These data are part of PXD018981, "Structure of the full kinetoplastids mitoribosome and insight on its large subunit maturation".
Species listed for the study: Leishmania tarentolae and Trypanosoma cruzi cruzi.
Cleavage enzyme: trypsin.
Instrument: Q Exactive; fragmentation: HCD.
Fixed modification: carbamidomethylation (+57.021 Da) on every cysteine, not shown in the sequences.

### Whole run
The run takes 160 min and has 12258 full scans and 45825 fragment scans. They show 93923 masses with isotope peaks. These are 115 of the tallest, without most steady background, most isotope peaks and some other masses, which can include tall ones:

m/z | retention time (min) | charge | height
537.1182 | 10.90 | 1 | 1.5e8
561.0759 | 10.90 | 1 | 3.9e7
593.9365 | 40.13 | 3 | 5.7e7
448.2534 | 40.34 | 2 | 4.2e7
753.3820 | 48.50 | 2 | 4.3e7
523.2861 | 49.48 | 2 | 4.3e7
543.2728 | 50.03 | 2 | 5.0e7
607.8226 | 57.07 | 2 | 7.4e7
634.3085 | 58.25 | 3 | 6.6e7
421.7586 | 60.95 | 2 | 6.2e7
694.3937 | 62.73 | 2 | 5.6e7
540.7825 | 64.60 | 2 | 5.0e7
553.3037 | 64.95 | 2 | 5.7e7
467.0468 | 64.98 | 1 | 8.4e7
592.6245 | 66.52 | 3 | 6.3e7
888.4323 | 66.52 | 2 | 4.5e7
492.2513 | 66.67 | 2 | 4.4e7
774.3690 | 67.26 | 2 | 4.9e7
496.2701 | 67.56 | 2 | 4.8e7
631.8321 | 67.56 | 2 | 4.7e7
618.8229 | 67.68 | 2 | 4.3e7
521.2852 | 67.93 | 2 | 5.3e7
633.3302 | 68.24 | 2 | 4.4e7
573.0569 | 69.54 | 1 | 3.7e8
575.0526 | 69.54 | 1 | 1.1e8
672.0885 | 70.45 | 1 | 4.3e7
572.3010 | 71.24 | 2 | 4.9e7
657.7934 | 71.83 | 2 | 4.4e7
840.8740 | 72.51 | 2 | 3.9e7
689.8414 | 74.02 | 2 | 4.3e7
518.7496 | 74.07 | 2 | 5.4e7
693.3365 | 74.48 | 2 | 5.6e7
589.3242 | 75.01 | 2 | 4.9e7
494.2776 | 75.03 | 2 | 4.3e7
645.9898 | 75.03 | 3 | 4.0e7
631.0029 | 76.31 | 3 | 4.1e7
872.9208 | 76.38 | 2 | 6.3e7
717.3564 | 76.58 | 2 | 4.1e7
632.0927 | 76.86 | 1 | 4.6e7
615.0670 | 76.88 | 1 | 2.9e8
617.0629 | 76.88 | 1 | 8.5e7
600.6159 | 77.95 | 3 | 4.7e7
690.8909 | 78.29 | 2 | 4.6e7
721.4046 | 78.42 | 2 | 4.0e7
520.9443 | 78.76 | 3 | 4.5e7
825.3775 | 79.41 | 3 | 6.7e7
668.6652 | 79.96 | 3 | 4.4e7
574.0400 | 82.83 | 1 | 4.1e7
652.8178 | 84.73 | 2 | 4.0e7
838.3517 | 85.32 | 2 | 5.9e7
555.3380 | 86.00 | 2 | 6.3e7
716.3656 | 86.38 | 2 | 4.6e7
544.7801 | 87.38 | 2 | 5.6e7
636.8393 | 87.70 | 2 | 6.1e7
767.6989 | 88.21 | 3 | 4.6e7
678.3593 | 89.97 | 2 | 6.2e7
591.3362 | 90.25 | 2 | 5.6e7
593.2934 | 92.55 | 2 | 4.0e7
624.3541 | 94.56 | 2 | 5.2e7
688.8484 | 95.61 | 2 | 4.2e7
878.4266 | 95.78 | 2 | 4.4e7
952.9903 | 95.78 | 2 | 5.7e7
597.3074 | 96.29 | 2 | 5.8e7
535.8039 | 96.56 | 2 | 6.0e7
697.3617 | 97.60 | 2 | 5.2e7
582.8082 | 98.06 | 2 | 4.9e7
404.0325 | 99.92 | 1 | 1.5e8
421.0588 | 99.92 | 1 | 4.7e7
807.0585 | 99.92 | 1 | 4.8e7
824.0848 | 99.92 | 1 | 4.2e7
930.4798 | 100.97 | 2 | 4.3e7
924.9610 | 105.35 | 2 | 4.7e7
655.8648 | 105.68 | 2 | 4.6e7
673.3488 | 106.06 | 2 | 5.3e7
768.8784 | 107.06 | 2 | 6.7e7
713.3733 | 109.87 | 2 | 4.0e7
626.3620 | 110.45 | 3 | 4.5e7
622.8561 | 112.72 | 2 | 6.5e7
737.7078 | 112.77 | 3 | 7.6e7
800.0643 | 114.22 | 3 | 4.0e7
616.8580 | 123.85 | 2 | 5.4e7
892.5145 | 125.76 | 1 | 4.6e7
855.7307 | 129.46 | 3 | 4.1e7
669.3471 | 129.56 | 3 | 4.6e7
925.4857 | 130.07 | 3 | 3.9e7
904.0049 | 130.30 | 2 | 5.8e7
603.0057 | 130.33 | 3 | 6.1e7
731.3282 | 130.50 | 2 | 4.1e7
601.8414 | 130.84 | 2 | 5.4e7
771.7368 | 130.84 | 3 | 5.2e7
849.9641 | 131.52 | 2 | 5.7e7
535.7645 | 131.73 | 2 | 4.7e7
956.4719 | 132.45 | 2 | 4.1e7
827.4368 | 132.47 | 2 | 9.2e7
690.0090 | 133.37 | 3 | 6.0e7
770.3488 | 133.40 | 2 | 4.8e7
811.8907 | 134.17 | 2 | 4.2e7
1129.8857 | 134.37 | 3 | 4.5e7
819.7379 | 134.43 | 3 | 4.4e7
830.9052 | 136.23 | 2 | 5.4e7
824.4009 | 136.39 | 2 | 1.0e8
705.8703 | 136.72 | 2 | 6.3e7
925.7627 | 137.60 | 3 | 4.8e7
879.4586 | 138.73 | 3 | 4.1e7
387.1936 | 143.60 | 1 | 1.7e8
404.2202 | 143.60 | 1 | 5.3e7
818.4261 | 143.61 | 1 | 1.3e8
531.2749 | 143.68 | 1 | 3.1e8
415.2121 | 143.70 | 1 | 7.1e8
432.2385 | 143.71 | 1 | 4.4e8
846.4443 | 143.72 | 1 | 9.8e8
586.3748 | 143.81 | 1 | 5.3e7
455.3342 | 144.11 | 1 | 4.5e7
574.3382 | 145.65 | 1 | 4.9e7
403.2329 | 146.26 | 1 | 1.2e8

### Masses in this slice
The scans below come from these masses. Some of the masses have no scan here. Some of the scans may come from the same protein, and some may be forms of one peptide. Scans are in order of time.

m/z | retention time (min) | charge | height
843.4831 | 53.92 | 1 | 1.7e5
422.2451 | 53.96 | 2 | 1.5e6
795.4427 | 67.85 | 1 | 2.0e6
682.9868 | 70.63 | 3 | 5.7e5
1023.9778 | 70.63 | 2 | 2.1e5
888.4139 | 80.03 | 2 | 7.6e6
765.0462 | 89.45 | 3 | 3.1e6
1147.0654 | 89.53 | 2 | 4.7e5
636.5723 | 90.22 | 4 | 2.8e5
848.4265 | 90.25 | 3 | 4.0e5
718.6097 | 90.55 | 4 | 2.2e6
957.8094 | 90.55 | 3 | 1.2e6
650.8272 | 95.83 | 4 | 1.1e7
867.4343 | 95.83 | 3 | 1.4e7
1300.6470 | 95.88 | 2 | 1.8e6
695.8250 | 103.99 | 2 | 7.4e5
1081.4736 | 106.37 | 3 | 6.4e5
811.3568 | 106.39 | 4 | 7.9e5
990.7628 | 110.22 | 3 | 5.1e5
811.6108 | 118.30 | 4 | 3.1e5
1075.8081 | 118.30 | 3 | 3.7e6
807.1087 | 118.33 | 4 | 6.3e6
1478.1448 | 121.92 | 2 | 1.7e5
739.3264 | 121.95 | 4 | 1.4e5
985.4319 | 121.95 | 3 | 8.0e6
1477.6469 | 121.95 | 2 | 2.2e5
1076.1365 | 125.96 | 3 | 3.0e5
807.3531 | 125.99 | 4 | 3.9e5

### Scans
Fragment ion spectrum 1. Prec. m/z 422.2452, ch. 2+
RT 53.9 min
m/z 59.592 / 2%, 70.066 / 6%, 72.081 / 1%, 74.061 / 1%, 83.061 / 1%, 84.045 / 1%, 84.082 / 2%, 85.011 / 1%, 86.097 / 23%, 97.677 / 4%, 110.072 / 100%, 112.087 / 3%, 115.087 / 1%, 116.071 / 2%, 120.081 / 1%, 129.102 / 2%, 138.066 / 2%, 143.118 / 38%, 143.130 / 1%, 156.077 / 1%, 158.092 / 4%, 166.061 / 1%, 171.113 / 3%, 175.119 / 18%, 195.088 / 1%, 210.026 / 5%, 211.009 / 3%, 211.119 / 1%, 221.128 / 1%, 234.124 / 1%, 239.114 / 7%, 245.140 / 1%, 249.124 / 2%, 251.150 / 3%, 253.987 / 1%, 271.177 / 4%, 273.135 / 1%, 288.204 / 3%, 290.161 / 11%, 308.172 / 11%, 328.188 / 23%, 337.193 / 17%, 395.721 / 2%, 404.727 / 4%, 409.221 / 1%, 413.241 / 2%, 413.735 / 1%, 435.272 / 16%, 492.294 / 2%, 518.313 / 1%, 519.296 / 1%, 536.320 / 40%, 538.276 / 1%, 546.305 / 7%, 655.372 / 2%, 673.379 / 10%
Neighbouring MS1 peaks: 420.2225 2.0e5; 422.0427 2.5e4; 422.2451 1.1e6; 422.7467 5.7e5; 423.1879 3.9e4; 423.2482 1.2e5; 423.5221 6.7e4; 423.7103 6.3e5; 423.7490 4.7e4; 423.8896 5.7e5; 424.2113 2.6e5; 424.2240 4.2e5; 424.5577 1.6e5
Ions assigned: 175.119: y1 | 288.204: y2 | 435.272: y3 | 536.320: y4 | 673.379: y5 | 337.193: y5^2 | 171.113: b2 | 308.172: b3 | 409.221: b4 | 158.092: y1-NH3 | 271.177: y2-NH3 | 518.313: y4-H2O | 519.296: y4-NH3 | 655.372: y5-H2O | 328.188: y5-H2O^2 | 290.161: b3-H2O | 538.276: b5-H2O | 143.118: a2 | 413.241: prec-H2O^2 | 413.735: prec-NH3^2 | 211.119: int HT-CO | 221.128: int TF-CO | 239.114: int HT | 249.124: int TF | 251.150: int LH | 74.061: immonium T | 86.097: immonium L/I | 110.072: immonium H | 112.087: immonium R-NH3 | 120.081: immonium F
Best hit: GLHTFIR - 99%
Source protein: Uncharacterized protein (LtaPh_2719700, A0A640KKQ5)

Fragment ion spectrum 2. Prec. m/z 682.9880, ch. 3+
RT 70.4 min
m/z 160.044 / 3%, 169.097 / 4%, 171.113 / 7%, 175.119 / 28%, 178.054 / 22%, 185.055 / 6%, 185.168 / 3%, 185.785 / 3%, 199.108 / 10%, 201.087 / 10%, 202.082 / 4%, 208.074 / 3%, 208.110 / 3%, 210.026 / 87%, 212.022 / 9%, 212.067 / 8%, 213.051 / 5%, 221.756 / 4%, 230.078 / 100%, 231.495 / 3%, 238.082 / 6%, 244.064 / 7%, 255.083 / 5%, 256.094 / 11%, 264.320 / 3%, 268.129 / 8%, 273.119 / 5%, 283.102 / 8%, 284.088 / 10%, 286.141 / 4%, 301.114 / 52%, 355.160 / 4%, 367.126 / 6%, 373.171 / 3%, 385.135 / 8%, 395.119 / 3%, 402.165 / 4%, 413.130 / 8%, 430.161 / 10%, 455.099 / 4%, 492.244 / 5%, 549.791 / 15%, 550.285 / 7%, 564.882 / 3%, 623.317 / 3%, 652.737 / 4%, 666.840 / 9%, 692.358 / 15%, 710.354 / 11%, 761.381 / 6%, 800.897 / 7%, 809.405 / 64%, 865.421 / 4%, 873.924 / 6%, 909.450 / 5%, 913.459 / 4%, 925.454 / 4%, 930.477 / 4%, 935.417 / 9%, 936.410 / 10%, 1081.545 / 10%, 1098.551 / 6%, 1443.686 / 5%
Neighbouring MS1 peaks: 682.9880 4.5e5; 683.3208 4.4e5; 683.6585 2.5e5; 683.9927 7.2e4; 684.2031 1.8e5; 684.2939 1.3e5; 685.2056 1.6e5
Ions assigned: 175.119: y1 | 930.477: y9 | 549.791: y11^2 | 623.317: y12^2 | 666.840: y13^2 | 710.354: y14^2 | 809.405: y16^2 | 873.924: y17^2 | 909.450: y18^2 | 230.078: b2 | 301.114: b3 | 430.161: b4 | 913.459: y9-NH3 | 1081.545: y11-NH3 | 800.897: y16-NH3^2 | 865.421: y17-NH3^2 | 212.067: b2-H2O | 213.051: b2-NH3 | 283.102: b3-H2O | 284.088: b3-NH3 | 413.130: b4-NH3 | 202.082: a2 | 273.119: a3 | 402.165: a4 | 169.097: int PA | 171.113: int PT-CO | 199.108: int PT | 201.087: int AE | 268.129: int PTS-H2O | 286.141: int PTS | 373.171: int PTSS
Best hit: DNAEPTSSFPAPSAATGRDR - 90%
Source protein: Uncharacterized protein (LtaPh_2719700, A0A640KKQ5)

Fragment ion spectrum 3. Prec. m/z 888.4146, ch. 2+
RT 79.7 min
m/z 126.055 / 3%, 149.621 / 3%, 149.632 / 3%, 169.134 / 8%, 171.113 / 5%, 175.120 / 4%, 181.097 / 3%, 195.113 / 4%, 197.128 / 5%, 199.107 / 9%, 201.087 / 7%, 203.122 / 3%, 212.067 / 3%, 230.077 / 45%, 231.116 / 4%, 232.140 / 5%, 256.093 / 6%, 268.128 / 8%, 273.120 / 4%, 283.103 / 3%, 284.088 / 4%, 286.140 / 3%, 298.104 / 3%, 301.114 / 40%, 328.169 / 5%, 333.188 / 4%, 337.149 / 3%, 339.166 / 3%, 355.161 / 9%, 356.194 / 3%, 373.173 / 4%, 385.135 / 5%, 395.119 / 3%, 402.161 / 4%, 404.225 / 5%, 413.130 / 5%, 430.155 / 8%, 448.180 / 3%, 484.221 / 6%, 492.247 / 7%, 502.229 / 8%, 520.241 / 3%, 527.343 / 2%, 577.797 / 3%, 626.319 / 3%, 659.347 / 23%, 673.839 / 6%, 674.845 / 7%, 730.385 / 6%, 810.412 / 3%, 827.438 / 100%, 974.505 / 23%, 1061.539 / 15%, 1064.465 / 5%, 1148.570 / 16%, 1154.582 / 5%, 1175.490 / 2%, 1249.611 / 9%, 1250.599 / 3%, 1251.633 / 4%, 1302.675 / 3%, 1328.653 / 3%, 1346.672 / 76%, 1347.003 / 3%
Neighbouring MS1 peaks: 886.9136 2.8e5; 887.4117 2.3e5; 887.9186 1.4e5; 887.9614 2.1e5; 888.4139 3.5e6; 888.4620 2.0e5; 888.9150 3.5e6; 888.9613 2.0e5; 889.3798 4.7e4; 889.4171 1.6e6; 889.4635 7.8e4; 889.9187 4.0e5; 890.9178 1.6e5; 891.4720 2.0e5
Compared with scan 2, the neutral mass is about 271.13 Da lighter. The peaks in common include scan 2's b2, b3, b4 and y1. Shifted by that mass, divided by the ion's charge: scan 2's y9 to 659.347 (y7 here), y16^2 to 673.839 (y14^2 here).
Ions assigned: 175.120: y1 | 232.140: y2 | 333.188: y3 | 404.225: y4 | 659.347: y7 | 730.385: y8 | 827.438: y9 | 974.505: y10 | 1061.539: y11 | 1148.570: y12 | 1249.611: y13 | 1346.672: y14 | 673.839: y14^2 | 230.077: b2 | 301.114: b3 | 430.155: b4 | 810.412: y9-NH3 | 1328.653: y14-H2O | 212.067: b2-H2O | 283.103: b3-H2O | 284.088: b3-NH3 | 413.130: b4-NH3 | 273.120: a3 | 402.161: a4 | 171.113: int PT-CO | 181.097: int PT-H2O | 199.107: int PT | 201.087: int AE | 268.128: int PTS-H2O | 286.140: int PTS | 373.173: int PTSS | 520.241: int PTSSF
Best hit: DNAEPTSSFPAPSAATGR - 99%
Source protein: Uncharacterized protein (LtaPh_2719700, A0A640KKQ5)

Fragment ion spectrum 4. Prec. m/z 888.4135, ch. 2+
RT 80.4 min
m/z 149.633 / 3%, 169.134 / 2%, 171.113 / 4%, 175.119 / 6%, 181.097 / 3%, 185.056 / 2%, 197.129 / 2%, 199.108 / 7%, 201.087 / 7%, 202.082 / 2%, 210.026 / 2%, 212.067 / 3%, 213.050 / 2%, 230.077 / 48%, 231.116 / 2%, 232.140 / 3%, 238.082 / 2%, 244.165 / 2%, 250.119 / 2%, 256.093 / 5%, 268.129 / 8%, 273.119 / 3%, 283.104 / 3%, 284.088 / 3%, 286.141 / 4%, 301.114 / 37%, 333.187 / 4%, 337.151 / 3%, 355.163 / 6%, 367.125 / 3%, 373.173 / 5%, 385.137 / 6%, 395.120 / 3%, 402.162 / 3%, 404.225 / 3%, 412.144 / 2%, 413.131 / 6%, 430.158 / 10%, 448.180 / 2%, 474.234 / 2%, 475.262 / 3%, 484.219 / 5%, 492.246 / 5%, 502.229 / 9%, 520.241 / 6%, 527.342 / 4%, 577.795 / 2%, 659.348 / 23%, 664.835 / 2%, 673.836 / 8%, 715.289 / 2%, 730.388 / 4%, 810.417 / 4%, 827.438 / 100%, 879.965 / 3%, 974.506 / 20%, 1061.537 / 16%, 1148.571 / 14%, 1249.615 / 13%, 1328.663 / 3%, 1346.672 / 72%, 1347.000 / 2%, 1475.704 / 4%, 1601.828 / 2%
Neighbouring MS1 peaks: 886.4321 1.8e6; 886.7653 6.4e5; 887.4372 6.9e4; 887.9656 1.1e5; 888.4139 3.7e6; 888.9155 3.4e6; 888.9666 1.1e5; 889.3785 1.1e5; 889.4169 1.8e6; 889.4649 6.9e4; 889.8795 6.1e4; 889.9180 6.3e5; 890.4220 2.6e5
Same precursor as scan 3. The peaks in common include scan 3's y8, y9, y10, y11, y12, y13, y14 and y14^2.
Ions assigned: 175.119: y1 | 232.140: y2 | 333.187: y3 | 404.225: y4 | 475.262: y5 | 659.348: y7 | 730.388: y8 | 827.438: y9 | 974.506: y10 | 1061.537: y11 | 1148.571: y12 | 1249.615: y13 | 1346.672: y14 | 673.836: y14^2 | 1475.704: y15 | 230.077: b2 | 301.114: b3 | 430.158: b4 | 715.289: b7 | 810.417: y9-NH3 | 1328.663: y14-H2O | 664.835: y14-H2O^2 | 212.067: b2-H2O | 213.050: b2-NH3 | 283.104: b3-H2O | 284.088: b3-NH3 | 412.144: b4-H2O | 413.131: b4-NH3 | 202.082: a2 | 273.119: a3 | 402.162: a4 | 171.113: int PT-CO | 181.097: int PT-H2O | 199.108: int PT | 201.087: int AE | 268.129: int PTS-H2O | 286.141: int PTS | 373.173: int PTSS | 520.241: int PTSSF
Best hit: DNAEPTSSFPAPSAATGR - 99%
Source protein: Uncharacterized protein (LtaPh_2719700, A0A640KKQ5)

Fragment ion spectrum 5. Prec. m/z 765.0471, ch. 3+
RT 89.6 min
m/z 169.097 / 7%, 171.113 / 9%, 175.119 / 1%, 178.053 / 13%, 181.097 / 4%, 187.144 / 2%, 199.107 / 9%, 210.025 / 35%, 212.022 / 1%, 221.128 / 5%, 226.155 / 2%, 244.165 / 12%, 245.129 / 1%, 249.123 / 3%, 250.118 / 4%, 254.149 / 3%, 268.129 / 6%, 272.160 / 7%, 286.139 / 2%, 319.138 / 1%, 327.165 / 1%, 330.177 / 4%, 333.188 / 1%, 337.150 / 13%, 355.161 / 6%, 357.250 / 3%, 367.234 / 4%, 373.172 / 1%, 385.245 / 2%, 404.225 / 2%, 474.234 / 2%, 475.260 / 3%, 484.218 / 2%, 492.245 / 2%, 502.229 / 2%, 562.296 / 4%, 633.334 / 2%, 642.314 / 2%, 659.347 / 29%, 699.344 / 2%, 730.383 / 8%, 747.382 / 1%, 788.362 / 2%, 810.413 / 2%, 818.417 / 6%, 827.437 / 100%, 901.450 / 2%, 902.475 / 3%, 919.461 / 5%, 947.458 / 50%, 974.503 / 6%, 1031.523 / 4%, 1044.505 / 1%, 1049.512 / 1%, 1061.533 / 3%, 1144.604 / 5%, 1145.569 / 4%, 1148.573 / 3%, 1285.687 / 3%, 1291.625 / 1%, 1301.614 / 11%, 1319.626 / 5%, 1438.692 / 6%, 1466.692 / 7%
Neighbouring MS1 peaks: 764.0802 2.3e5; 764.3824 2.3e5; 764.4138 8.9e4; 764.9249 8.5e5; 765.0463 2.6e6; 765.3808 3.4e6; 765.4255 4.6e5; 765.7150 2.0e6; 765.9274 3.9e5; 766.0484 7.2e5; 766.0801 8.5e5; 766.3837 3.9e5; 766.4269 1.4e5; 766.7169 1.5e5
Relative to scan 3, the neutral mass is about 517.30 Da heavier. The peaks in common include that scan's y3, y4, y7, y8, y9, y10, y11 and y12. Shifted by that mass: scan 3's b2 to 747.382 (b6 here), b3 to 818.417 (b7 here), b4 to 947.458 (b8 here).
Ions assigned: 175.119: y1 | 333.188: y3 | 404.225: y4 | 475.260: y5 | 562.296: y6 | 659.347: y7 | 330.177: y7^2 | 730.383: y8 | 827.437: y9 | 974.503: y10 | 1061.533: y11 | 1148.573: y12 | 249.123: b2 | 633.334: b5 | 747.382: b6 | 818.417: b7 | 947.458: b8 | 474.234: b8^2 | 1044.505: b9 | 1145.569: b10 | 1319.626: b12 | 1466.692: b13 | 642.314: y7-NH3 | 810.413: y9-NH3 | 1301.614: b12-H2O | 221.128: a2 | 919.461: a8 | 1291.625: a12 | 1438.692: a13 | 169.097: int PA | 171.113: int PT-CO | 181.097: int PT-H2O | 199.107: int PT | 245.129: int FP | 268.129: int PTS-H2O | 286.139: int PTS | 327.165: int APSA | 373.172: int PTSS
Best hit: TFIRDNAEPTSSFPAPSAATGR - 99%
Source protein: Uncharacterized protein (LtaPh_2719700, A0A640KKQ5)

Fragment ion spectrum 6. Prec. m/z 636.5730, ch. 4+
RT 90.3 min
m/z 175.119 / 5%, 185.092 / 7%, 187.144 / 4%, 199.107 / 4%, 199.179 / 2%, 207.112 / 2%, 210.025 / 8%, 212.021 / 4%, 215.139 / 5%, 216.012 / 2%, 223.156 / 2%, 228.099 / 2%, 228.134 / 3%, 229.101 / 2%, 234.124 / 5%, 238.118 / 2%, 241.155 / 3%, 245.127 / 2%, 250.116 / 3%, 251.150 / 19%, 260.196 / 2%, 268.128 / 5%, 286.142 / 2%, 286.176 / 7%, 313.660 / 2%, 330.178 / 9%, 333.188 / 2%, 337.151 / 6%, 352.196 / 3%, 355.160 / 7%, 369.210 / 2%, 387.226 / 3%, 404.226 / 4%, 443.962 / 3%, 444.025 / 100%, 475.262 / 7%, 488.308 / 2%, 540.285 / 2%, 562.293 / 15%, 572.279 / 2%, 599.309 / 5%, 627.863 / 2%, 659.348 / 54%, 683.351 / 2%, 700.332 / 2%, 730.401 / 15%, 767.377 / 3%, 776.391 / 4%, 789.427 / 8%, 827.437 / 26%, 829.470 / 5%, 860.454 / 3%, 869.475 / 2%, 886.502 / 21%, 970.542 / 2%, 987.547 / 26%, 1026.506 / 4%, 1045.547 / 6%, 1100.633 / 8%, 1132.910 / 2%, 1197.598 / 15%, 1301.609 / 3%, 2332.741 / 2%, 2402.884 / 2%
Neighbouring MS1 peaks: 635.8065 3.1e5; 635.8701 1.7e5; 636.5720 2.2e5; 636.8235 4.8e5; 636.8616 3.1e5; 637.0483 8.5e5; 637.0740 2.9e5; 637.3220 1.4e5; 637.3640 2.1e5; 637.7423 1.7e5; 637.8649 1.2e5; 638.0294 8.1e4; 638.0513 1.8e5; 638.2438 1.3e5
Compared with scan 5, this peptide measures about 250.14 Da heavier. Shared peaks include scan 5's y1, y3, y4, y5, y6, y7, y7^2 and y9. Moved by the same mass, divided by the ion's charge: scan 5's b8 to 1197.598 (b10 here), b8^2 to 599.309 (b10^2 here).
Ions assigned: 175.119: y1 | 333.188: y3 | 404.226: y4 | 475.262: y5 | 562.293: y6 | 659.348: y7 | 330.178: y7^2 | 827.437: y9 | 251.150: b2 | 352.196: b3 | 1197.598: b10 | 599.309: b10^2 | 223.156: a2 | 268.128: int PTS-H2O | 286.142: int PTS
Best hit: LHTFIRDNAEPTSSFPAPSAATGR - 90%
Source protein: Uncharacterized protein (LtaPh_2719700, A0A640KKQ5)

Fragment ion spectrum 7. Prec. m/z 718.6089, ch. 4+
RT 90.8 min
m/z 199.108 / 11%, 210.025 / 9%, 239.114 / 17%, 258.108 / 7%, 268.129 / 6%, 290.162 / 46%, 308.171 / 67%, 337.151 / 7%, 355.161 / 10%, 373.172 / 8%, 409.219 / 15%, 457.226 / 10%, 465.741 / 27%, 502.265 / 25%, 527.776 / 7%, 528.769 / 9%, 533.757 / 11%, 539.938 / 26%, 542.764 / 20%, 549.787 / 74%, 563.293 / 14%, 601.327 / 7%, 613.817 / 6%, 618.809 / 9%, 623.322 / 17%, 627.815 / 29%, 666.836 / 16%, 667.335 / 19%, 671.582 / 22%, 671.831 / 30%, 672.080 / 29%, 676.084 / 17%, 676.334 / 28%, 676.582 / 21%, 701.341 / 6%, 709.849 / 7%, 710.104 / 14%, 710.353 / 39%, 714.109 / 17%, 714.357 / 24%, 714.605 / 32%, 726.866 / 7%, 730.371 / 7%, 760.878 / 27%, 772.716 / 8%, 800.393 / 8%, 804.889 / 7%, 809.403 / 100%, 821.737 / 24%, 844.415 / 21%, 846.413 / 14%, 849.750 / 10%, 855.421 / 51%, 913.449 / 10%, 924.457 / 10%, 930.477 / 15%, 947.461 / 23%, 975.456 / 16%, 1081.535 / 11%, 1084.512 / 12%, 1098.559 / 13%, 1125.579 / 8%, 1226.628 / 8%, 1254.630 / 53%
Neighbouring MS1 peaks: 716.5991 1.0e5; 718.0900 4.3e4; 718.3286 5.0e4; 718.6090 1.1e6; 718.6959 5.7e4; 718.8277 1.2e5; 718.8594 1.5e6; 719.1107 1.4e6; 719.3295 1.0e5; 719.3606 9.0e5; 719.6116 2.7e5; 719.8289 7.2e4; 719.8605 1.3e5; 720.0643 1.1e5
Relative to scan 2, the neutral mass is about 824.46 Da heavier. Recurring here: that scan's y9, y11^2, y12^2, y13^2, y14^2 and y16^2. Shifted by that mass: scan 2's b3 to 1125.579 (b10 here), b4 to 1254.630 (b11 here).
Ions assigned: 930.477: y9 | 465.741: y9^2 | 1098.559: y11 | 549.787: y11^2 | 623.322: y12^2 | 666.836: y13^2 | 710.353: y14^2 | 760.878: y15^2 | 809.403: y16^2 | 539.938: y16^3 | 772.716: y22^3 | 821.737: y23^3 | 855.421: y24^3 | 676.084: y25^4 | 308.171: b3 | 409.219: b4 | 527.776: b9^2 | 1125.579: b10 | 563.293: b10^2 | 1254.630: b11 | 627.815: b11^2 | 726.866: b13^2 | 913.449: y9-NH3 | 457.226: y9-NH3^2 | 1081.535: y11-NH3 | 701.341: y14-H2O^2 | 800.393: y16-H2O^2 | 290.162: b3-H2O | 618.809: b11-H2O^2 | 667.335: b12-H2O^2 | 804.889: b15-H2O^2 | 1226.628: a11 | 714.109: prec-H2O^4 | 714.357: prec-NH3^4 | 199.108: int PT | 239.114: int HT | 373.172: int PTSS | 676.334: y25^4+i | 676.582: y25^4+2i | 714.605: prec-NH3^4+i
Best hit: GLHTFIRDNAEPTSSFPAPSAATGRDR - 90%
Source protein: Uncharacterized protein (LtaPh_2719700, A0A640KKQ5)

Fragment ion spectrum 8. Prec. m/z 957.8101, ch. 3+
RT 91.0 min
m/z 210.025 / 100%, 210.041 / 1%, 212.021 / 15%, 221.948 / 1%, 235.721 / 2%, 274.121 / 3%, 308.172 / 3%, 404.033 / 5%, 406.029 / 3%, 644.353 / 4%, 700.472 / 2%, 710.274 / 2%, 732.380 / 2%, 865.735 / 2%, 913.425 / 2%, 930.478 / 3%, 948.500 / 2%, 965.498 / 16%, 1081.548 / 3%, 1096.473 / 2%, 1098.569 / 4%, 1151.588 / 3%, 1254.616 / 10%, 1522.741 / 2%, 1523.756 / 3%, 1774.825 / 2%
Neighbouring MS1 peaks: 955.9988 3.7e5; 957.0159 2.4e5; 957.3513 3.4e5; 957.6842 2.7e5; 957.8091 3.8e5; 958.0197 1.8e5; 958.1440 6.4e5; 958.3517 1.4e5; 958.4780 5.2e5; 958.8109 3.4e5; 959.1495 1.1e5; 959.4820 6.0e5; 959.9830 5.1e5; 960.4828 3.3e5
Same neutral mass as scan 7, in a different charge state and at about the same time. Shared peaks include scan 7's b3, b11, y9 and y11.
Ions assigned: 930.478: y9 | 1098.569: y11 | 308.172: b3 | 1254.616: b11 | 1081.548: y11-NH3 | 1522.741: b14-NH3 | 1523.756: b14-NH3+i
Best hit: GLHTFIRDNAEPTSSFPAPSAATGRDR - 60%
Source protein: Uncharacterized protein (LtaPh_2719700, A0A640KKQ5), if the peptide is right

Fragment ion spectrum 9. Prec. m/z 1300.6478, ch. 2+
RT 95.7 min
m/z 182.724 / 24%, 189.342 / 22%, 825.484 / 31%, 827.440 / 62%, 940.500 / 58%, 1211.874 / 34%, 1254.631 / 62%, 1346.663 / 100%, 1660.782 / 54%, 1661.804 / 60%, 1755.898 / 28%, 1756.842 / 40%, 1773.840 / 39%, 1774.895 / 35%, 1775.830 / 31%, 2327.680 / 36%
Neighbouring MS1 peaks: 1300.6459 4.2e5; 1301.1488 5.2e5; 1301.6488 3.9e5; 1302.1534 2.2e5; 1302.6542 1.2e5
Relative to scan 5, this peptide measures about 307.16 Da heavier. Shared peaks include scan 5's y9. Shifted by that mass: scan 5's b5 to 940.500 (b8 here), b8 to 1254.631 (b11 here), b13 to 1773.840 (b16 here).
Ions assigned: 827.440: y9 | 1346.663: y14 | 1660.782: y17 | 1775.830: y18 | 825.484: b7 | 940.500: b8 | 1254.631: b11 | 1773.840: b16 | 1756.842: b16-NH3
Best hit: GLHTFIRDNAEPTSSFPAPSAATGR - 60%
Source protein: Uncharacterized protein (LtaPh_2719700, A0A640KKQ5), if the peptide is right

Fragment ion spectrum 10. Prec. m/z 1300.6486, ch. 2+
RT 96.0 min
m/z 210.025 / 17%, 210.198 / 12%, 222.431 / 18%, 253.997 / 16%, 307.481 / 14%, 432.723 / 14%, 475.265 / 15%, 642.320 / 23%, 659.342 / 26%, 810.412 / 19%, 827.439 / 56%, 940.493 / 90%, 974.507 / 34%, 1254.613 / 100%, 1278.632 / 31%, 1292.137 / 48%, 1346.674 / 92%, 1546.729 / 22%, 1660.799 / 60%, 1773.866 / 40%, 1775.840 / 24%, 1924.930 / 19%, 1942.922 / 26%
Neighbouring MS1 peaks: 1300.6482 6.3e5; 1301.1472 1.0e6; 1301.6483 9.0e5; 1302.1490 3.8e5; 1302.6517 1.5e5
Compared with scan 6, this peptide measures about 57.02 Da heavier. Shared peaks include scan 6's y5, y7 and y9. Shifted by that mass: scan 6's b10 to 1254.613 (b11 here).
Ions assigned: 475.265: y5 | 659.342: y7 | 827.439: y9 | 974.507: y10 | 1346.674: y14 | 1546.729: y16 | 1660.799: y17 | 1775.840: y18 | 940.493: b8 | 1254.613: b11 | 1773.866: b16 | 642.320: y7-NH3 | 810.412: y9-NH3 | 1924.930: b18-NH3 | 1292.137: prec-NH3^2
Best hit: GLHTFIRDNAEPTSSFPAPSAATGR - 90%
Source protein: Uncharacterized protein (LtaPh_2719700, A0A640KKQ5)

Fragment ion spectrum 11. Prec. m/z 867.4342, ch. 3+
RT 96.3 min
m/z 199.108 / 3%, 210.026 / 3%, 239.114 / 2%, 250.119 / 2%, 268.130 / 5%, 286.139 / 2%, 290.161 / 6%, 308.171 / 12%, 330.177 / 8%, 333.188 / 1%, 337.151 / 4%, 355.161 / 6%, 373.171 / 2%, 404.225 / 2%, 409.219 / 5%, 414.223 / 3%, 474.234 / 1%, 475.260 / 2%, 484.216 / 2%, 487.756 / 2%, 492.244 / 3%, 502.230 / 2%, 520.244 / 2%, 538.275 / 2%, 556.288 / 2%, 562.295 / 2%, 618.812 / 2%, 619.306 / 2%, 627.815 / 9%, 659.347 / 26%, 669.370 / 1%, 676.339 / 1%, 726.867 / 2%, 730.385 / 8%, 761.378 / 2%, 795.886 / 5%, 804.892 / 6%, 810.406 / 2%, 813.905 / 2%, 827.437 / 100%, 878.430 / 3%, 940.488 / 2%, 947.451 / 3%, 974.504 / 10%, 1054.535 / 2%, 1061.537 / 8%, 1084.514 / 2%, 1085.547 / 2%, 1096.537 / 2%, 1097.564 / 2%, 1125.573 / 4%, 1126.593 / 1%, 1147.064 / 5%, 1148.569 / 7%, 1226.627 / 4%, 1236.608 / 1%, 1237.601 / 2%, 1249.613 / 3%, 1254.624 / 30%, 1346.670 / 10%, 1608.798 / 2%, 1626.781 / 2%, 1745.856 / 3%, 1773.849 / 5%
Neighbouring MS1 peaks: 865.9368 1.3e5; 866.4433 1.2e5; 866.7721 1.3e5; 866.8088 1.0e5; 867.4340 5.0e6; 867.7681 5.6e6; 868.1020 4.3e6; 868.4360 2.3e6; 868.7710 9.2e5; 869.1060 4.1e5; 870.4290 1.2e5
The same neutral mass as scan 10, in a different charge state and at about the same time. The peaks in common include that scan's b11, b16, y5, y7, y9, y10 and y14.
Ions assigned: 333.188: y3 | 404.225: y4 | 475.260: y5 | 562.295: y6 | 659.347: y7 | 330.177: y7^2 | 730.385: y8 | 827.437: y9 | 414.223: y9^2 | 974.504: y10 | 487.756: y10^2 | 1061.537: y11 | 1148.569: y12 | 1249.613: y13 | 1346.670: y14 | 1096.537: y21^2 | 1147.064: y22^2 | 308.171: b3 | 409.219: b4 | 556.288: b5 | 669.370: b6 | 1054.535: b9 | 1125.573: b10 | 1254.624: b11 | 627.815: b11^2 | 676.339: b12^2 | 726.867: b13^2 | 1626.781: b15 | 813.905: b15^2 | 1773.849: b16 | 810.406: y9-NH3 | 290.161: b3-H2O | 538.275: b5-H2O | 1236.608: b11-H2O | 1237.601: b11-NH3 | 618.812: b11-H2O^2 | 619.306: b11-NH3^2 | 761.378: b14-H2O^2 | 804.892: b15-H2O^2 | 878.430: b16-H2O^2 | 1226.627: a11 | 1745.856: a16 | 199.108: int PT | 239.114: int HT | 268.130: int PTS-H2O | 286.139: int PTS | 373.171: int PTSS | 520.244: int PTSSF
Best hit: GLHTFIRDNAEPTSSFPAPSAATGR - 99%
Source protein: Uncharacterized protein (LtaPh_2719700, A0A640KKQ5)

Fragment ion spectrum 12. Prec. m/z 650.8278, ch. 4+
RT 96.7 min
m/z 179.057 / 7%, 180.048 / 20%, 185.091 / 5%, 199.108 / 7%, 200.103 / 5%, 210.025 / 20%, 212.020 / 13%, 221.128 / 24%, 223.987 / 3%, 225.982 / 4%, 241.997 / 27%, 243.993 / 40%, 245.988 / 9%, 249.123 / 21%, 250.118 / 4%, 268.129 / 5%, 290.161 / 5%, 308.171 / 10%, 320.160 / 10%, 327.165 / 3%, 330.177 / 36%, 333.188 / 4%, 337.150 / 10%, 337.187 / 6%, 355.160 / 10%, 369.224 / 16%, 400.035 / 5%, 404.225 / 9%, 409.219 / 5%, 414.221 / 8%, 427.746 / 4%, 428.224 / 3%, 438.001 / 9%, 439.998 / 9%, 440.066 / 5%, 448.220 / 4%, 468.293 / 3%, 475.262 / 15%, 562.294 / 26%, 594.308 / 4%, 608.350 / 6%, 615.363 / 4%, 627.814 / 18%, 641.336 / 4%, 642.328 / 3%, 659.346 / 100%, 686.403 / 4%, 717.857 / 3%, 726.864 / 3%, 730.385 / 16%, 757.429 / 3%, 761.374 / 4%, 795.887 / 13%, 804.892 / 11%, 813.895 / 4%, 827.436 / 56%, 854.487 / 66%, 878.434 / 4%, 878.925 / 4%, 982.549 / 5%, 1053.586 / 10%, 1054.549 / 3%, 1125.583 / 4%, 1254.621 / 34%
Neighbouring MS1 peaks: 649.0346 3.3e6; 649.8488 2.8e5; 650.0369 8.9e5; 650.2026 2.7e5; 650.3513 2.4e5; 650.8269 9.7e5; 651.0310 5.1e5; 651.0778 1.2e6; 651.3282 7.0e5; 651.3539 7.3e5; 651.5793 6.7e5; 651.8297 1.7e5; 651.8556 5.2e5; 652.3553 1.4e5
Same neutral mass as scan 10, in a different charge state. Recurring here: that scan's b11, y5, y7 and y9.
Ions assigned: 333.188: y3 | 404.225: y4 | 475.262: y5 | 562.294: y6 | 659.346: y7 | 330.177: y7^2 | 730.385: y8 | 827.436: y9 | 414.221: y9^2 | 308.171: b3 | 409.219: b4 | 1054.549: b9 | 1125.583: b10 | 1254.621: b11 | 627.814: b11^2 | 726.864: b13^2 | 813.895: b15^2 | 641.336: y7-H2O | 290.161: b3-H2O | 717.857: b13-H2O^2 | 761.374: b14-H2O^2 | 804.892: b15-H2O^2 | 878.925: b16-NH3^2 | 185.091: int PS | 199.108: int PT | 221.128: int TF-CO | 249.123: int TF | 327.165: int APSA
Best hit: GLHTFIRDNAEPTSSFPAPSAATGR - 99%
Source protein: Uncharacterized protein (LtaPh_2719700, A0A640KKQ5)

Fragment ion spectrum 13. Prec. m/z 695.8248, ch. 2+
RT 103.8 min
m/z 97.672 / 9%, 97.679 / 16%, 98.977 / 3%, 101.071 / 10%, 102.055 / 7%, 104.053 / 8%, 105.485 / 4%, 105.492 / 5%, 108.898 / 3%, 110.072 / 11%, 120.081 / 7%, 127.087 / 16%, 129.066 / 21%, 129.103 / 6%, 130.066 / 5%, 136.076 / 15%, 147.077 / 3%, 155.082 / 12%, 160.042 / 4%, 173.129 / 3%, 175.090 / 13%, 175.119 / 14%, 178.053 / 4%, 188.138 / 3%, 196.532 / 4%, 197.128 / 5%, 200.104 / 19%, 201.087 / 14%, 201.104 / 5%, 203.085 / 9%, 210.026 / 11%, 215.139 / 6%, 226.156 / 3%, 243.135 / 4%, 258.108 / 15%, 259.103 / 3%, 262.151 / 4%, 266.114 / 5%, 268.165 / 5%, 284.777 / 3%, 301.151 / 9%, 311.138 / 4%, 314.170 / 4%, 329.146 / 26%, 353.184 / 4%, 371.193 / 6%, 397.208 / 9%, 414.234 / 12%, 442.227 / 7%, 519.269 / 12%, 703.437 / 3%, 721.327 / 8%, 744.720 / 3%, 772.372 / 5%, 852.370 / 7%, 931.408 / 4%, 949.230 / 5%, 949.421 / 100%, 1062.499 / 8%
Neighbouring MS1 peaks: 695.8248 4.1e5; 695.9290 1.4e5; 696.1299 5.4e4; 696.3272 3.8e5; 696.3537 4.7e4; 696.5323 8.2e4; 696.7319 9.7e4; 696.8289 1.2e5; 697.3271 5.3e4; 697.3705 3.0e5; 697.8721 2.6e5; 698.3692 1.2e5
Ions assigned: 175.119: y1 | 262.151: y2 | 519.269: y4 | 721.327: y6 | 852.370: y7 | 949.421: y8 | 1062.499: y9 | 129.066: b2 | 200.104: b3 | 329.146: b4 | 442.227: b5 | 931.408: y8-H2O | 311.138: b4-H2O | 101.071: a2 | 301.151: a4 | 414.234: a5 | 201.087: int AE | 215.139: int EL-CO | 243.135: int EL | 258.108: int GAE | 314.170: int AEL | 371.193: int GAEL | 102.055: immonium E | 104.053: immonium M
Best hit: AGAELPMSDWASR - 99%
Source protein: Uncharacterized protein (LtaPh_2719700, A0A640KKQ5)

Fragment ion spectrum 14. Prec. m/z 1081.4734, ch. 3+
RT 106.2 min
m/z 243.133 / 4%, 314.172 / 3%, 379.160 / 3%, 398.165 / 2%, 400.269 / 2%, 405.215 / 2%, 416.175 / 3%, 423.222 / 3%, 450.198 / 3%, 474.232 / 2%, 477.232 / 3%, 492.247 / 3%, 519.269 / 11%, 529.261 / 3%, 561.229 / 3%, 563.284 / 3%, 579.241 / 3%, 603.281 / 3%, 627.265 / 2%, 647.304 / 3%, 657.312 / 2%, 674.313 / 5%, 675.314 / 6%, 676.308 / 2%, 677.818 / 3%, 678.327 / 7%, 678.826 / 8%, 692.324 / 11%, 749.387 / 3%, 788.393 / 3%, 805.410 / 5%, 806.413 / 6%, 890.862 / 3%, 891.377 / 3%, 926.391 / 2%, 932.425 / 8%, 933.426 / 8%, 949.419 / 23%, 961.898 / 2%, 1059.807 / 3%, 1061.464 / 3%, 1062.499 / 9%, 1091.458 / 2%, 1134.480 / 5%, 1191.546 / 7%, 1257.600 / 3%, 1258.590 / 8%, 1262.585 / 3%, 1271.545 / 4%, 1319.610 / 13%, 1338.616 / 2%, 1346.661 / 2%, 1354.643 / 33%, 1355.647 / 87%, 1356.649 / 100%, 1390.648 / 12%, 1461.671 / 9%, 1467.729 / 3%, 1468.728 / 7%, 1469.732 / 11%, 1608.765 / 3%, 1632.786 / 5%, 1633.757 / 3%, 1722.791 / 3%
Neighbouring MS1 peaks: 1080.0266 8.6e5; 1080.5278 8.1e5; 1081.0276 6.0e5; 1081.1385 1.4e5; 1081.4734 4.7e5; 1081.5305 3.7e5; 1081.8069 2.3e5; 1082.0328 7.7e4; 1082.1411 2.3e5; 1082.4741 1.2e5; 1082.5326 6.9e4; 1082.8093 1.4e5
Ions assigned: 519.269: y4 | 949.419: y8 | 1062.499: y9 | 1191.546: y10 | 1262.585: y11 | 1319.610: y12 | 1390.648: y13 | 1461.671: y14 | 1608.765: y15 | 1722.791: y16 | 1134.480: b13 | 1271.545: b14 | 890.862: b18^2 | 926.391: b19^2 | 961.898: b20^2 | 627.265: b14-H2O^2 | 1059.807: prec-CH4SO^3 | 314.172: int AEL
Best hit: DRGGSSGNASSASHTM(ox)NFAAGAELPMSDWASR selected as M+1 - 90%
Source protein: Uncharacterized protein (LtaPh_2719700, A0A640KKQ5)

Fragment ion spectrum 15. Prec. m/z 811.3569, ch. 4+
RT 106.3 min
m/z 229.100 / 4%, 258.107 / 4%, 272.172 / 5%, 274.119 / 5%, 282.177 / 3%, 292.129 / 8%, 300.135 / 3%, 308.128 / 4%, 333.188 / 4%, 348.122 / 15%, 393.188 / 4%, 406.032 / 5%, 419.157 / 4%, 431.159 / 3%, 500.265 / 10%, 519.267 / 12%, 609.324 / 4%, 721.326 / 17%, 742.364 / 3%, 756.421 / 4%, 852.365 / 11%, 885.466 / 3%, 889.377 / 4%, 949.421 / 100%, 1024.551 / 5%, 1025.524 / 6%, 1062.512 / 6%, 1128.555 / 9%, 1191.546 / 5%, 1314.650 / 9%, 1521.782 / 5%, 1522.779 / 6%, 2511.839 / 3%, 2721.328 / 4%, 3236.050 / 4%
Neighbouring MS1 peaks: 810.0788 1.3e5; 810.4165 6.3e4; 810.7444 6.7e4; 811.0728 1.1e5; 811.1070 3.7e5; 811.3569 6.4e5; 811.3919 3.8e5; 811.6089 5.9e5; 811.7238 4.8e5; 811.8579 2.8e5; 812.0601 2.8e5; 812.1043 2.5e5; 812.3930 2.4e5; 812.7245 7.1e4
Ions assigned: 333.188: y3 | 519.267: y4 | 721.326: y6 | 852.365: y7 | 949.421: y8 | 1062.512: y9 | 1191.546: y10 | 889.377: b10 | 229.100: int PM | 258.107: int GAE | 431.159: int PMSD
Best hit: DRGGSSGNASSASHTM(ox)NFAAGAELPMSDWASR selected as M+1 - 85%
Source protein: Uncharacterized protein (LtaPh_2719700, A0A640KKQ5)

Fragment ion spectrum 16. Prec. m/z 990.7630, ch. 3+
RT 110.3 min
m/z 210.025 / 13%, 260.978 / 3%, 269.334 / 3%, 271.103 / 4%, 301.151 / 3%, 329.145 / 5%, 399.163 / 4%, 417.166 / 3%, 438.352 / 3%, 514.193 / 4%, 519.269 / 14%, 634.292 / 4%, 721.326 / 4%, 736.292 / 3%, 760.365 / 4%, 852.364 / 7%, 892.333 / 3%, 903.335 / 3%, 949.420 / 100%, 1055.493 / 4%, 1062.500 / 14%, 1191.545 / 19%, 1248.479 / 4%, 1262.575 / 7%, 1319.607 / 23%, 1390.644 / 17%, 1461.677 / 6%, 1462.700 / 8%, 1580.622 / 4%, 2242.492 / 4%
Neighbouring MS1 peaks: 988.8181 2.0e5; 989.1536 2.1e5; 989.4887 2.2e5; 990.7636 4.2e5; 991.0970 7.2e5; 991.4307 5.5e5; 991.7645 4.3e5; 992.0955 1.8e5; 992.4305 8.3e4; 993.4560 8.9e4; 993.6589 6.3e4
Compared with scan 13, the neutral mass is about 1579.63 Da heavier. Shared peaks include that scan's y4, y6, y7, y8 and y9.
Ions assigned: 519.269: y4 | 634.292: y5 | 721.326: y6 | 852.364: y7 | 949.420: y8 | 1062.500: y9 | 1191.545: y10 | 1262.575: y11 | 1319.607: y12 | 1390.644: y13 | 1461.677: y14 | 1248.479: b14 | 1580.622: b17 | 271.103: b4-H2O | 514.193: b7-NH3 | 329.145: int AGAE
Best hit: GGSSGNASSASHTM(ox)NFAAGAELPMSDWASR - 90%
Source protein: Uncharacterized protein (LtaPh_2719700, A0A640KKQ5)

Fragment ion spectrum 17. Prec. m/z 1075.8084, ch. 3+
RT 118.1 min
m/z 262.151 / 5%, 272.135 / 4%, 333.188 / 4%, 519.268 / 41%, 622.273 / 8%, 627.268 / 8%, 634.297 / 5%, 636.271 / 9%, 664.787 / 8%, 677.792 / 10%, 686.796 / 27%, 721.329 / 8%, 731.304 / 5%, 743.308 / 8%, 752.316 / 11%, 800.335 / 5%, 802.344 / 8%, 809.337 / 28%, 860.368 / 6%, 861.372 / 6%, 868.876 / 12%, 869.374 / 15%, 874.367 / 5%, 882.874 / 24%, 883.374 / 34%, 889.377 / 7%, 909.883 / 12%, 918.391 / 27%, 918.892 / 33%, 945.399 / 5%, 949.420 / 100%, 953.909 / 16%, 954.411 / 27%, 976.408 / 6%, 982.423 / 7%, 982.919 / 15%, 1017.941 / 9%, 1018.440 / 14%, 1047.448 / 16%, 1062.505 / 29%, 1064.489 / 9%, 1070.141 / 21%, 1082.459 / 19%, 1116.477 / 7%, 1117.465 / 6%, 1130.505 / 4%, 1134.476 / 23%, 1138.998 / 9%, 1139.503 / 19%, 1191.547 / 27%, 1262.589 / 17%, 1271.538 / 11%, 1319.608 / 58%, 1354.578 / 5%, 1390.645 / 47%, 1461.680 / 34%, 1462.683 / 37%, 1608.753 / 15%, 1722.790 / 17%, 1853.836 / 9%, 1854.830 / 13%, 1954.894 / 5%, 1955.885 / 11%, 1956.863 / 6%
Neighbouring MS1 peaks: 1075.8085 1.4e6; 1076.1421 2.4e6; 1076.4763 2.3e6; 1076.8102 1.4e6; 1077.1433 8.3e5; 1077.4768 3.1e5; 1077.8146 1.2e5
Against scan 13, this peptide measures about 1834.77 Da heavier. The peaks in common include that scan's y2, y4, y6, y8 and y9.
Ions assigned: 262.151: y2 | 333.188: y3 | 519.268: y4 | 634.297: y5 | 721.329: y6 | 949.420: y8 | 1062.505: y9 | 1191.547: y10 | 1262.589: y11 | 1319.608: y12 | 1390.645: y13 | 1461.680: y14 | 1608.753: y15 | 1722.790: y16 | 1853.836: y17 | 1954.894: y18 | 272.135: b2 | 731.304: b8 | 802.344: b9 | 889.377: b10 | 976.408: b11 | 1047.448: b12 | 1134.476: b13 | 1271.538: b14 | 636.271: b14^2 | 686.796: b15^2 | 752.316: b16^2 | 809.337: b17^2 | 882.874: b18^2 | 918.391: b19^2 | 953.909: b20^2 | 982.423: b21^2 | 1017.941: b22^2 | 1082.459: b23^2 | 1138.998: b24^2 | 1116.477: b13-H2O | 627.268: b14-H2O^2 | 1354.578: b15-H2O | 677.792: b15-H2O^2 | 743.308: b16-H2O^2 | 800.335: b17-H2O^2 | 874.367: b18-NH3^2 | 909.883: b19-NH3^2 | 945.399: b20-NH3^2 | 1070.141: prec-NH3^3 | 883.374: b18^2+i | 918.892: b19^2+i | 954.411: b20^2+i | 982.919: b21^2+i | 1018.440: b22^2+i | 1139.503: b24^2+i | 1462.683: y14+i | 1854.830: y17+i | 1955.885: y18+i
Best hit: DRGGSSGNASSASHTMNFAAGAELPMSDWASR - 99%
Source protein: Uncharacterized protein (LtaPh_2719700, A0A640KKQ5)

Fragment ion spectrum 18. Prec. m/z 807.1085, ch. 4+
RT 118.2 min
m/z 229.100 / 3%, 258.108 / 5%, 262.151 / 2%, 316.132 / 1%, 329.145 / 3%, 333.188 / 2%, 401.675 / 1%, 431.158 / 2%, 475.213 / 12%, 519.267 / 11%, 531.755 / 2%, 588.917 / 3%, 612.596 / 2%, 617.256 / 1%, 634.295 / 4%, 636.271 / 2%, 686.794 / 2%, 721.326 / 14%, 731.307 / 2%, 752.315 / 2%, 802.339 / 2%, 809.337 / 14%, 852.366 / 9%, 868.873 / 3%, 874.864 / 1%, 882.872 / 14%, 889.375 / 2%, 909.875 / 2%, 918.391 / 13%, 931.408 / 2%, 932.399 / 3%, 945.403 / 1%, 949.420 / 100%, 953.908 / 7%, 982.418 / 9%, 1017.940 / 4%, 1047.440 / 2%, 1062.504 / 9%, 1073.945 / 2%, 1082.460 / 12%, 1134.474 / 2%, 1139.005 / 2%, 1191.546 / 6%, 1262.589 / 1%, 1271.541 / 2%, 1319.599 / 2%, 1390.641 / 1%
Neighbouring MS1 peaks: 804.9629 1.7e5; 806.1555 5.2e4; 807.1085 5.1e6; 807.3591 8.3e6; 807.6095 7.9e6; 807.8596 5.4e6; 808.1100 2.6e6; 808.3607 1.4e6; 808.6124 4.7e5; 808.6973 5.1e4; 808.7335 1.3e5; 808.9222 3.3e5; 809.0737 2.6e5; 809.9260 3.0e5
Same neutral mass as scan 17, in a different charge state and at about the same time. The peaks in common include scan 17's y5, y6, y8, y9, y10, y11, y12 and y13.
Ions assigned: 262.151: y2 | 333.188: y3 | 519.267: y4 | 634.295: y5 | 721.326: y6 | 852.366: y7 | 949.420: y8 | 475.213: y8^2 | 1062.504: y9 | 531.755: y9^2 | 1191.546: y10 | 1262.589: y11 | 1319.599: y12 | 1390.641: y13 | 731.307: b8 | 802.339: b9 | 401.675: b9^2 | 889.375: b10 | 1047.440: b12 | 1134.474: b13 | 1271.541: b14 | 636.271: b14^2 | 686.794: b15^2 | 752.315: b16^2 | 809.337: b17^2 | 882.872: b18^2 | 588.917: b18^3 | 918.391: b19^2 | 612.596: b19^3 | 953.908: b20^2 | 982.418: b21^2 | 1017.940: b22^2 | 1082.460: b23^2 | 1139.005: b24^2 | 931.408: y8-H2O | 932.399: y8-NH3 | 909.875: b19-NH3^2 | 945.403: b20-NH3^2 | 1073.945: b23-NH3^2 | 229.100: int PM | 258.108: int GAE | 316.132: int PMS | 329.145: int AGAE | 431.158: int PMSD
Best hit: DRGGSSGNASSASHTMNFAAGAELPMSDWASR - 99%
Source protein: Uncharacterized protein (LtaPh_2719700, A0A640KKQ5)

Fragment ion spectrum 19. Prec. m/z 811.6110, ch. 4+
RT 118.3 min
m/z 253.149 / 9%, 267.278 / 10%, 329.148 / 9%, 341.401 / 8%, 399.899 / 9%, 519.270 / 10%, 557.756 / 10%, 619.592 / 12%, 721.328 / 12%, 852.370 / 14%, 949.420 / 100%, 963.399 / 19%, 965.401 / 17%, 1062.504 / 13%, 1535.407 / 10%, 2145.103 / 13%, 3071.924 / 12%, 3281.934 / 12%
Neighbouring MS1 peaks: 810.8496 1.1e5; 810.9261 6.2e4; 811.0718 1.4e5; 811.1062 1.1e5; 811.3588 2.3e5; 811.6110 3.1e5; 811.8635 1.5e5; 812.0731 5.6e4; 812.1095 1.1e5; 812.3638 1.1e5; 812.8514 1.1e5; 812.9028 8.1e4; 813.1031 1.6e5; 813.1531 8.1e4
Ions assigned: 519.270: y4 | 721.328: y6 | 852.370: y7 | 949.420: y8 | 1062.504: y9 | 329.148: int AGAE
Best hit: DRGGSSGNASSASHTM(ox)NFAAGAELPMSDWASR selected as M+2 - 55%
Source protein: Uncharacterized protein (LtaPh_2719700, A0A640KKQ5), if the peptide is right

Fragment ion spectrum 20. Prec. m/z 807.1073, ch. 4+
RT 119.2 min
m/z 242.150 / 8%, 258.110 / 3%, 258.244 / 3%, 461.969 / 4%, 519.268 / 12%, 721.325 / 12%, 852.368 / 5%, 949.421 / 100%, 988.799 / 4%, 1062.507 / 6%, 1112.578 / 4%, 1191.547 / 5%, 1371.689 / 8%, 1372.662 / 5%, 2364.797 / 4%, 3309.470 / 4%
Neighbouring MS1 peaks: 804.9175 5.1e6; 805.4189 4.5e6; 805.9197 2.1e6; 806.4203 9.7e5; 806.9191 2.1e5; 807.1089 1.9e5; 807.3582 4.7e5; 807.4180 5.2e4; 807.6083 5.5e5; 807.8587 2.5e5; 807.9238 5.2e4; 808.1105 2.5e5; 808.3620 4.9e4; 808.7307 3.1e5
The same neutral mass as scan 17, at another charge. Shared peaks include that scan's y4, y6, y8, y9 and y10.
Ions assigned: 519.268: y4 | 721.325: y6 | 852.368: y7 | 949.421: y8 | 1062.507: y9 | 1191.547: y10 | 258.110: int GAE
Best hit: DRGGSSGNASSASHTMNFAAGAELPMSDWASR - 60%
Source protein: Uncharacterized protein (LtaPh_2719700, A0A640KKQ5), if the peptide is right

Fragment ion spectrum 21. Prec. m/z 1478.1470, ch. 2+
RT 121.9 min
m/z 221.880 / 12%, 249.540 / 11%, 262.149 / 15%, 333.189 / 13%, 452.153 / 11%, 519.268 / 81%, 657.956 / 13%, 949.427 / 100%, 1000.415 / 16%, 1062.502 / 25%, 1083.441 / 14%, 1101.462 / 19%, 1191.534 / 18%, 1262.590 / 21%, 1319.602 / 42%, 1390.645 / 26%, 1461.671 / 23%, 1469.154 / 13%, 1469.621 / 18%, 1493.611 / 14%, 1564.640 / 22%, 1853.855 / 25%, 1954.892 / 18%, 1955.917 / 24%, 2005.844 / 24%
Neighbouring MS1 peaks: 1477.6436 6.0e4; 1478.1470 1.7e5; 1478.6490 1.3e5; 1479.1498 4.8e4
Ions assigned: 262.149: y2 | 333.189: y3 | 519.268: y4 | 949.427: y8 | 1062.502: y9 | 1191.534: y10 | 1262.590: y11 | 1319.602: y12 | 1390.645: y13 | 1461.671: y14 | 1853.855: y17 | 1954.892: y18 | 1000.415: b12 | 1101.462: b13 | 1493.611: b16 | 1564.640: b17 | 2005.844: b22 | 1083.441: b13-H2O | 1469.154: prec-NH3^2
Best hit: GGSSGNASSASHTMNFAAGAELPMSDWASR selected as M+1 - 90%
Source protein: Uncharacterized protein (LtaPh_2719700, A0A640KKQ5)

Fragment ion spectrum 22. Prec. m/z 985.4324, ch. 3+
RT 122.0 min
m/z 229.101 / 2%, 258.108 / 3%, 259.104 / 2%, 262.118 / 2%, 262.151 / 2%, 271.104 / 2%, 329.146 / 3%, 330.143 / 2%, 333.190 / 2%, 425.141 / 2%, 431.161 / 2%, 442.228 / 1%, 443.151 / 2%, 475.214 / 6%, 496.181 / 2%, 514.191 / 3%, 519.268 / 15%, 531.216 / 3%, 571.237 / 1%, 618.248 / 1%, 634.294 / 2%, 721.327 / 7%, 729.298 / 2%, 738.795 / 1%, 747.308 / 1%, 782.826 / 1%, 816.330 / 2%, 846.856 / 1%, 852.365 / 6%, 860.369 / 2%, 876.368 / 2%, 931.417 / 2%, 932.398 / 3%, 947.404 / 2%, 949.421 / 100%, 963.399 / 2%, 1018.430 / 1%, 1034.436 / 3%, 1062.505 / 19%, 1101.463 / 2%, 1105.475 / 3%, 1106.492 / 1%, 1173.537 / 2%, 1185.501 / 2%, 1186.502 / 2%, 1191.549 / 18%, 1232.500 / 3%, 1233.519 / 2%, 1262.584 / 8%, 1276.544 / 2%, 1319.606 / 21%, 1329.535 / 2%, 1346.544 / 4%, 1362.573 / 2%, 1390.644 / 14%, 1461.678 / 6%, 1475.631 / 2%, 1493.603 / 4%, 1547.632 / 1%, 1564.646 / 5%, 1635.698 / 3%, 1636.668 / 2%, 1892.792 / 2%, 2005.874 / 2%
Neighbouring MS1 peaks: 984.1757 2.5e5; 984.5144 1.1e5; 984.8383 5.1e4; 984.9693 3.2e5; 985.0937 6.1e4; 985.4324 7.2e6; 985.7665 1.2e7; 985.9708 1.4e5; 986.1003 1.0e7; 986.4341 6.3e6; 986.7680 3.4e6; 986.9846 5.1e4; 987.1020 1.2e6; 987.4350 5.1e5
Relative to scan 16, the neutral mass is about 15.99 Da lighter. Shared peaks include scan 16's y7, y8, y9, y10, y11, y12, y13 and y14. Shifted by that mass: that scan's b14 to 1232.500, b17 to 1564.646.
Ions assigned: 262.151: y2 | 333.190: y3 | 519.268: y4 | 634.294: y5 | 721.327: y6 | 852.365: y7 | 949.421: y8 | 475.214: y8^2 | 1062.505: y9 | 1191.549: y10 | 1262.584: y11 | 1319.606: y12 | 1390.644: y13 | 1461.678: y14 | 531.216: b7 | 618.248: b8 | 1101.463: b13 | 1232.500: b14 | 1346.544: b15 | 1493.603: b16 | 747.308: b16^2 | 1564.646: b17 | 782.826: b17^2 | 846.856: b19^2 | 1892.792: b21 | 2005.874: b22 | 931.417: y8-H2O | 932.398: y8-NH3 | 1173.537: y10-H2O | 271.104: b4-H2O | 443.151: b6-NH3 | 514.191: b7-NH3 | 738.795: b16-NH3^2 | 1547.632: b17-NH3 | 229.101: int PM | 258.108: int GAE | 259.104: int SGN | 262.118: int NF | 329.146: int AGAE | 330.143: int SGNA | 431.161: int PMSD
Best hit: GGSSGNASSASHTMNFAAGAELPMSDWASR - 99%
Source protein: Uncharacterized protein (LtaPh_2719700, A0A640KKQ5)

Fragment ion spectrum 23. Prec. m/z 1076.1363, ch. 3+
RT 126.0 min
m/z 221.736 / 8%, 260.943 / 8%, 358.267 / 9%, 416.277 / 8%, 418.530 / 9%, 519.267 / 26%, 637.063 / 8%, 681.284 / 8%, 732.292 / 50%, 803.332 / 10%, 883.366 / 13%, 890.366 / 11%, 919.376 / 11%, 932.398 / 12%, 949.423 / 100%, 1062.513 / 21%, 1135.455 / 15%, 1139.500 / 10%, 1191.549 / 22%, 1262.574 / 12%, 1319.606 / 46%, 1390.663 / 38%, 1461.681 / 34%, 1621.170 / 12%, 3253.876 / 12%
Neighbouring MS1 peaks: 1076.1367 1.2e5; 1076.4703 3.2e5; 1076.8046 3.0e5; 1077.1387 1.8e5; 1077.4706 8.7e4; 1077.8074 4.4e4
Compared with scan 18, the neutral mass is about 0.98 Da heavier. Shared peaks include that scan's y4, y8, y9, y10, y11, y12 and y13. Moved by the same mass, divided by the ion's charge: that scan's b8 to 732.292, b9 to 803.332, b10 to 890.366, b13 to 1135.455, b18^2 to 883.366.
Ions assigned: 519.267: y4 | 949.423: y8 | 1062.513: y9 | 1191.549: y10 | 1262.574: y11 | 1319.606: y12 | 1390.663: y13 | 1461.681: y14 | 732.292: b8 | 803.332: b9 | 890.366: b10 | 1135.455: b13 | 883.366: b18^2 | 1139.500: b24^2 | 932.398: y8-NH3
Best hit: DRGGSSGN(deam)ASSASHTMNFAAGAELPMSDWASR - 85%
Source protein: Uncharacterized protein (LtaPh_2719700, A0A640KKQ5)

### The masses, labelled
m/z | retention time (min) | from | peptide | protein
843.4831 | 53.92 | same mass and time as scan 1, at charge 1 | GLHTFIR | Uncharacterized protein (A0A640KKQ5)
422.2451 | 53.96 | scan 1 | GLHTFIR | Uncharacterized protein (A0A640KKQ5)
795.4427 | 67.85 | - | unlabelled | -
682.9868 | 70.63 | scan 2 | DNAEPTSSFPAPSAATGRDR | Uncharacterized protein (A0A640KKQ5)
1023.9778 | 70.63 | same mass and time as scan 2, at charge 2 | DNAEPTSSFPAPSAATGRDR | Uncharacterized protein (A0A640KKQ5)
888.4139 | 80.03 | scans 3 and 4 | DNAEPTSSFPAPSAATGR | Uncharacterized protein (A0A640KKQ5)
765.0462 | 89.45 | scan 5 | TFIRDNAEPTSSFPAPSAATGR | Uncharacterized protein (A0A640KKQ5)
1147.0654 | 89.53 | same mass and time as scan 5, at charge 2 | TFIRDNAEPTSSFPAPSAATGR | Uncharacterized protein (A0A640KKQ5)
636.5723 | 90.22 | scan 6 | LHTFIRDNAEPTSSFPAPSAATGR | Uncharacterized protein (A0A640KKQ5)
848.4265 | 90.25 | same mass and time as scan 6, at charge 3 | LHTFIRDNAEPTSSFPAPSAATGR | Uncharacterized protein (A0A640KKQ5)
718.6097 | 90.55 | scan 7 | GLHTFIRDNAEPTSSFPAPSAATGRDR | Uncharacterized protein (A0A640KKQ5)
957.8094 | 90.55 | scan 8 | GLHTFIRDNAEPTSSFPAPSAATGRDR (uncertain) | Uncharacterized protein (A0A640KKQ5), if the peptide is right
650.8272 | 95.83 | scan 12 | GLHTFIRDNAEPTSSFPAPSAATGR | Uncharacterized protein (A0A640KKQ5)
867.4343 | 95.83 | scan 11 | GLHTFIRDNAEPTSSFPAPSAATGR | Uncharacterized protein (A0A640KKQ5)
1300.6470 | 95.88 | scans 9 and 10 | GLHTFIRDNAEPTSSFPAPSAATGR | Uncharacterized protein (A0A640KKQ5)
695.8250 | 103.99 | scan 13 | AGAELPMSDWASR | Uncharacterized protein (A0A640KKQ5)
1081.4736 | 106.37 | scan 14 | DRGGSSGNASSASHTM(ox)NFAAGAELPMSDWASR selected as M+1 | Uncharacterized protein (A0A640KKQ5)
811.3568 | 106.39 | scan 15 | DRGGSSGNASSASHTM(ox)NFAAGAELPMSDWASR selected as M+1 | Uncharacterized protein (A0A640KKQ5)
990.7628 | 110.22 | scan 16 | GGSSGNASSASHTM(ox)NFAAGAELPMSDWASR | Uncharacterized protein (A0A640KKQ5)
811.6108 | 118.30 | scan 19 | DRGGSSGNASSASHTM(ox)NFAAGAELPMSDWASR selected as M+2 (uncertain) | Uncharacterized protein (A0A640KKQ5), if the peptide is right
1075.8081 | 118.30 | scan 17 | DRGGSSGNASSASHTMNFAAGAELPMSDWASR | Uncharacterized protein (A0A640KKQ5)
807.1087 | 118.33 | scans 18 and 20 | DRGGSSGNASSASHTMNFAAGAELPMSDWASR | Uncharacterized protein (A0A640KKQ5)
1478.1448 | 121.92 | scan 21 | GGSSGNASSASHTMNFAAGAELPMSDWASR selected as M+1 | Uncharacterized protein (A0A640KKQ5)
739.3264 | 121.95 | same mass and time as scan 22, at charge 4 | GGSSGNASSASHTMNFAAGAELPMSDWASR | Uncharacterized protein (A0A640KKQ5)
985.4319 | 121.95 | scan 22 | GGSSGNASSASHTMNFAAGAELPMSDWASR | Uncharacterized protein (A0A640KKQ5)
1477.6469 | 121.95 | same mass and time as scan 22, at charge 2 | GGSSGNASSASHTMNFAAGAELPMSDWASR | Uncharacterized protein (A0A640KKQ5)
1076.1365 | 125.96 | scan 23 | DRGGSSGN(deam)ASSASHTMNFAAGAELPMSDWASR | Uncharacterized protein (A0A640KKQ5)
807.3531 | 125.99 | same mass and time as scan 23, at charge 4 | DRGGSSGN(deam)ASSASHTMNFAAGAELPMSDWASR | Uncharacterized protein (A0A640KKQ5)

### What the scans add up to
- Scans 1, 2, 3, 4, 5, 6, 7, 10, 11, 12, 13, 14, 15, 16, 17, 18, 21, 22 and 23: 10 peptides of Uncharacterized protein (LtaPh_2719700, A0A640KKQ5). These scans cover residues 52-108 of its 1249 residues. Scans 8, 9, 19 and 20 may belong here too.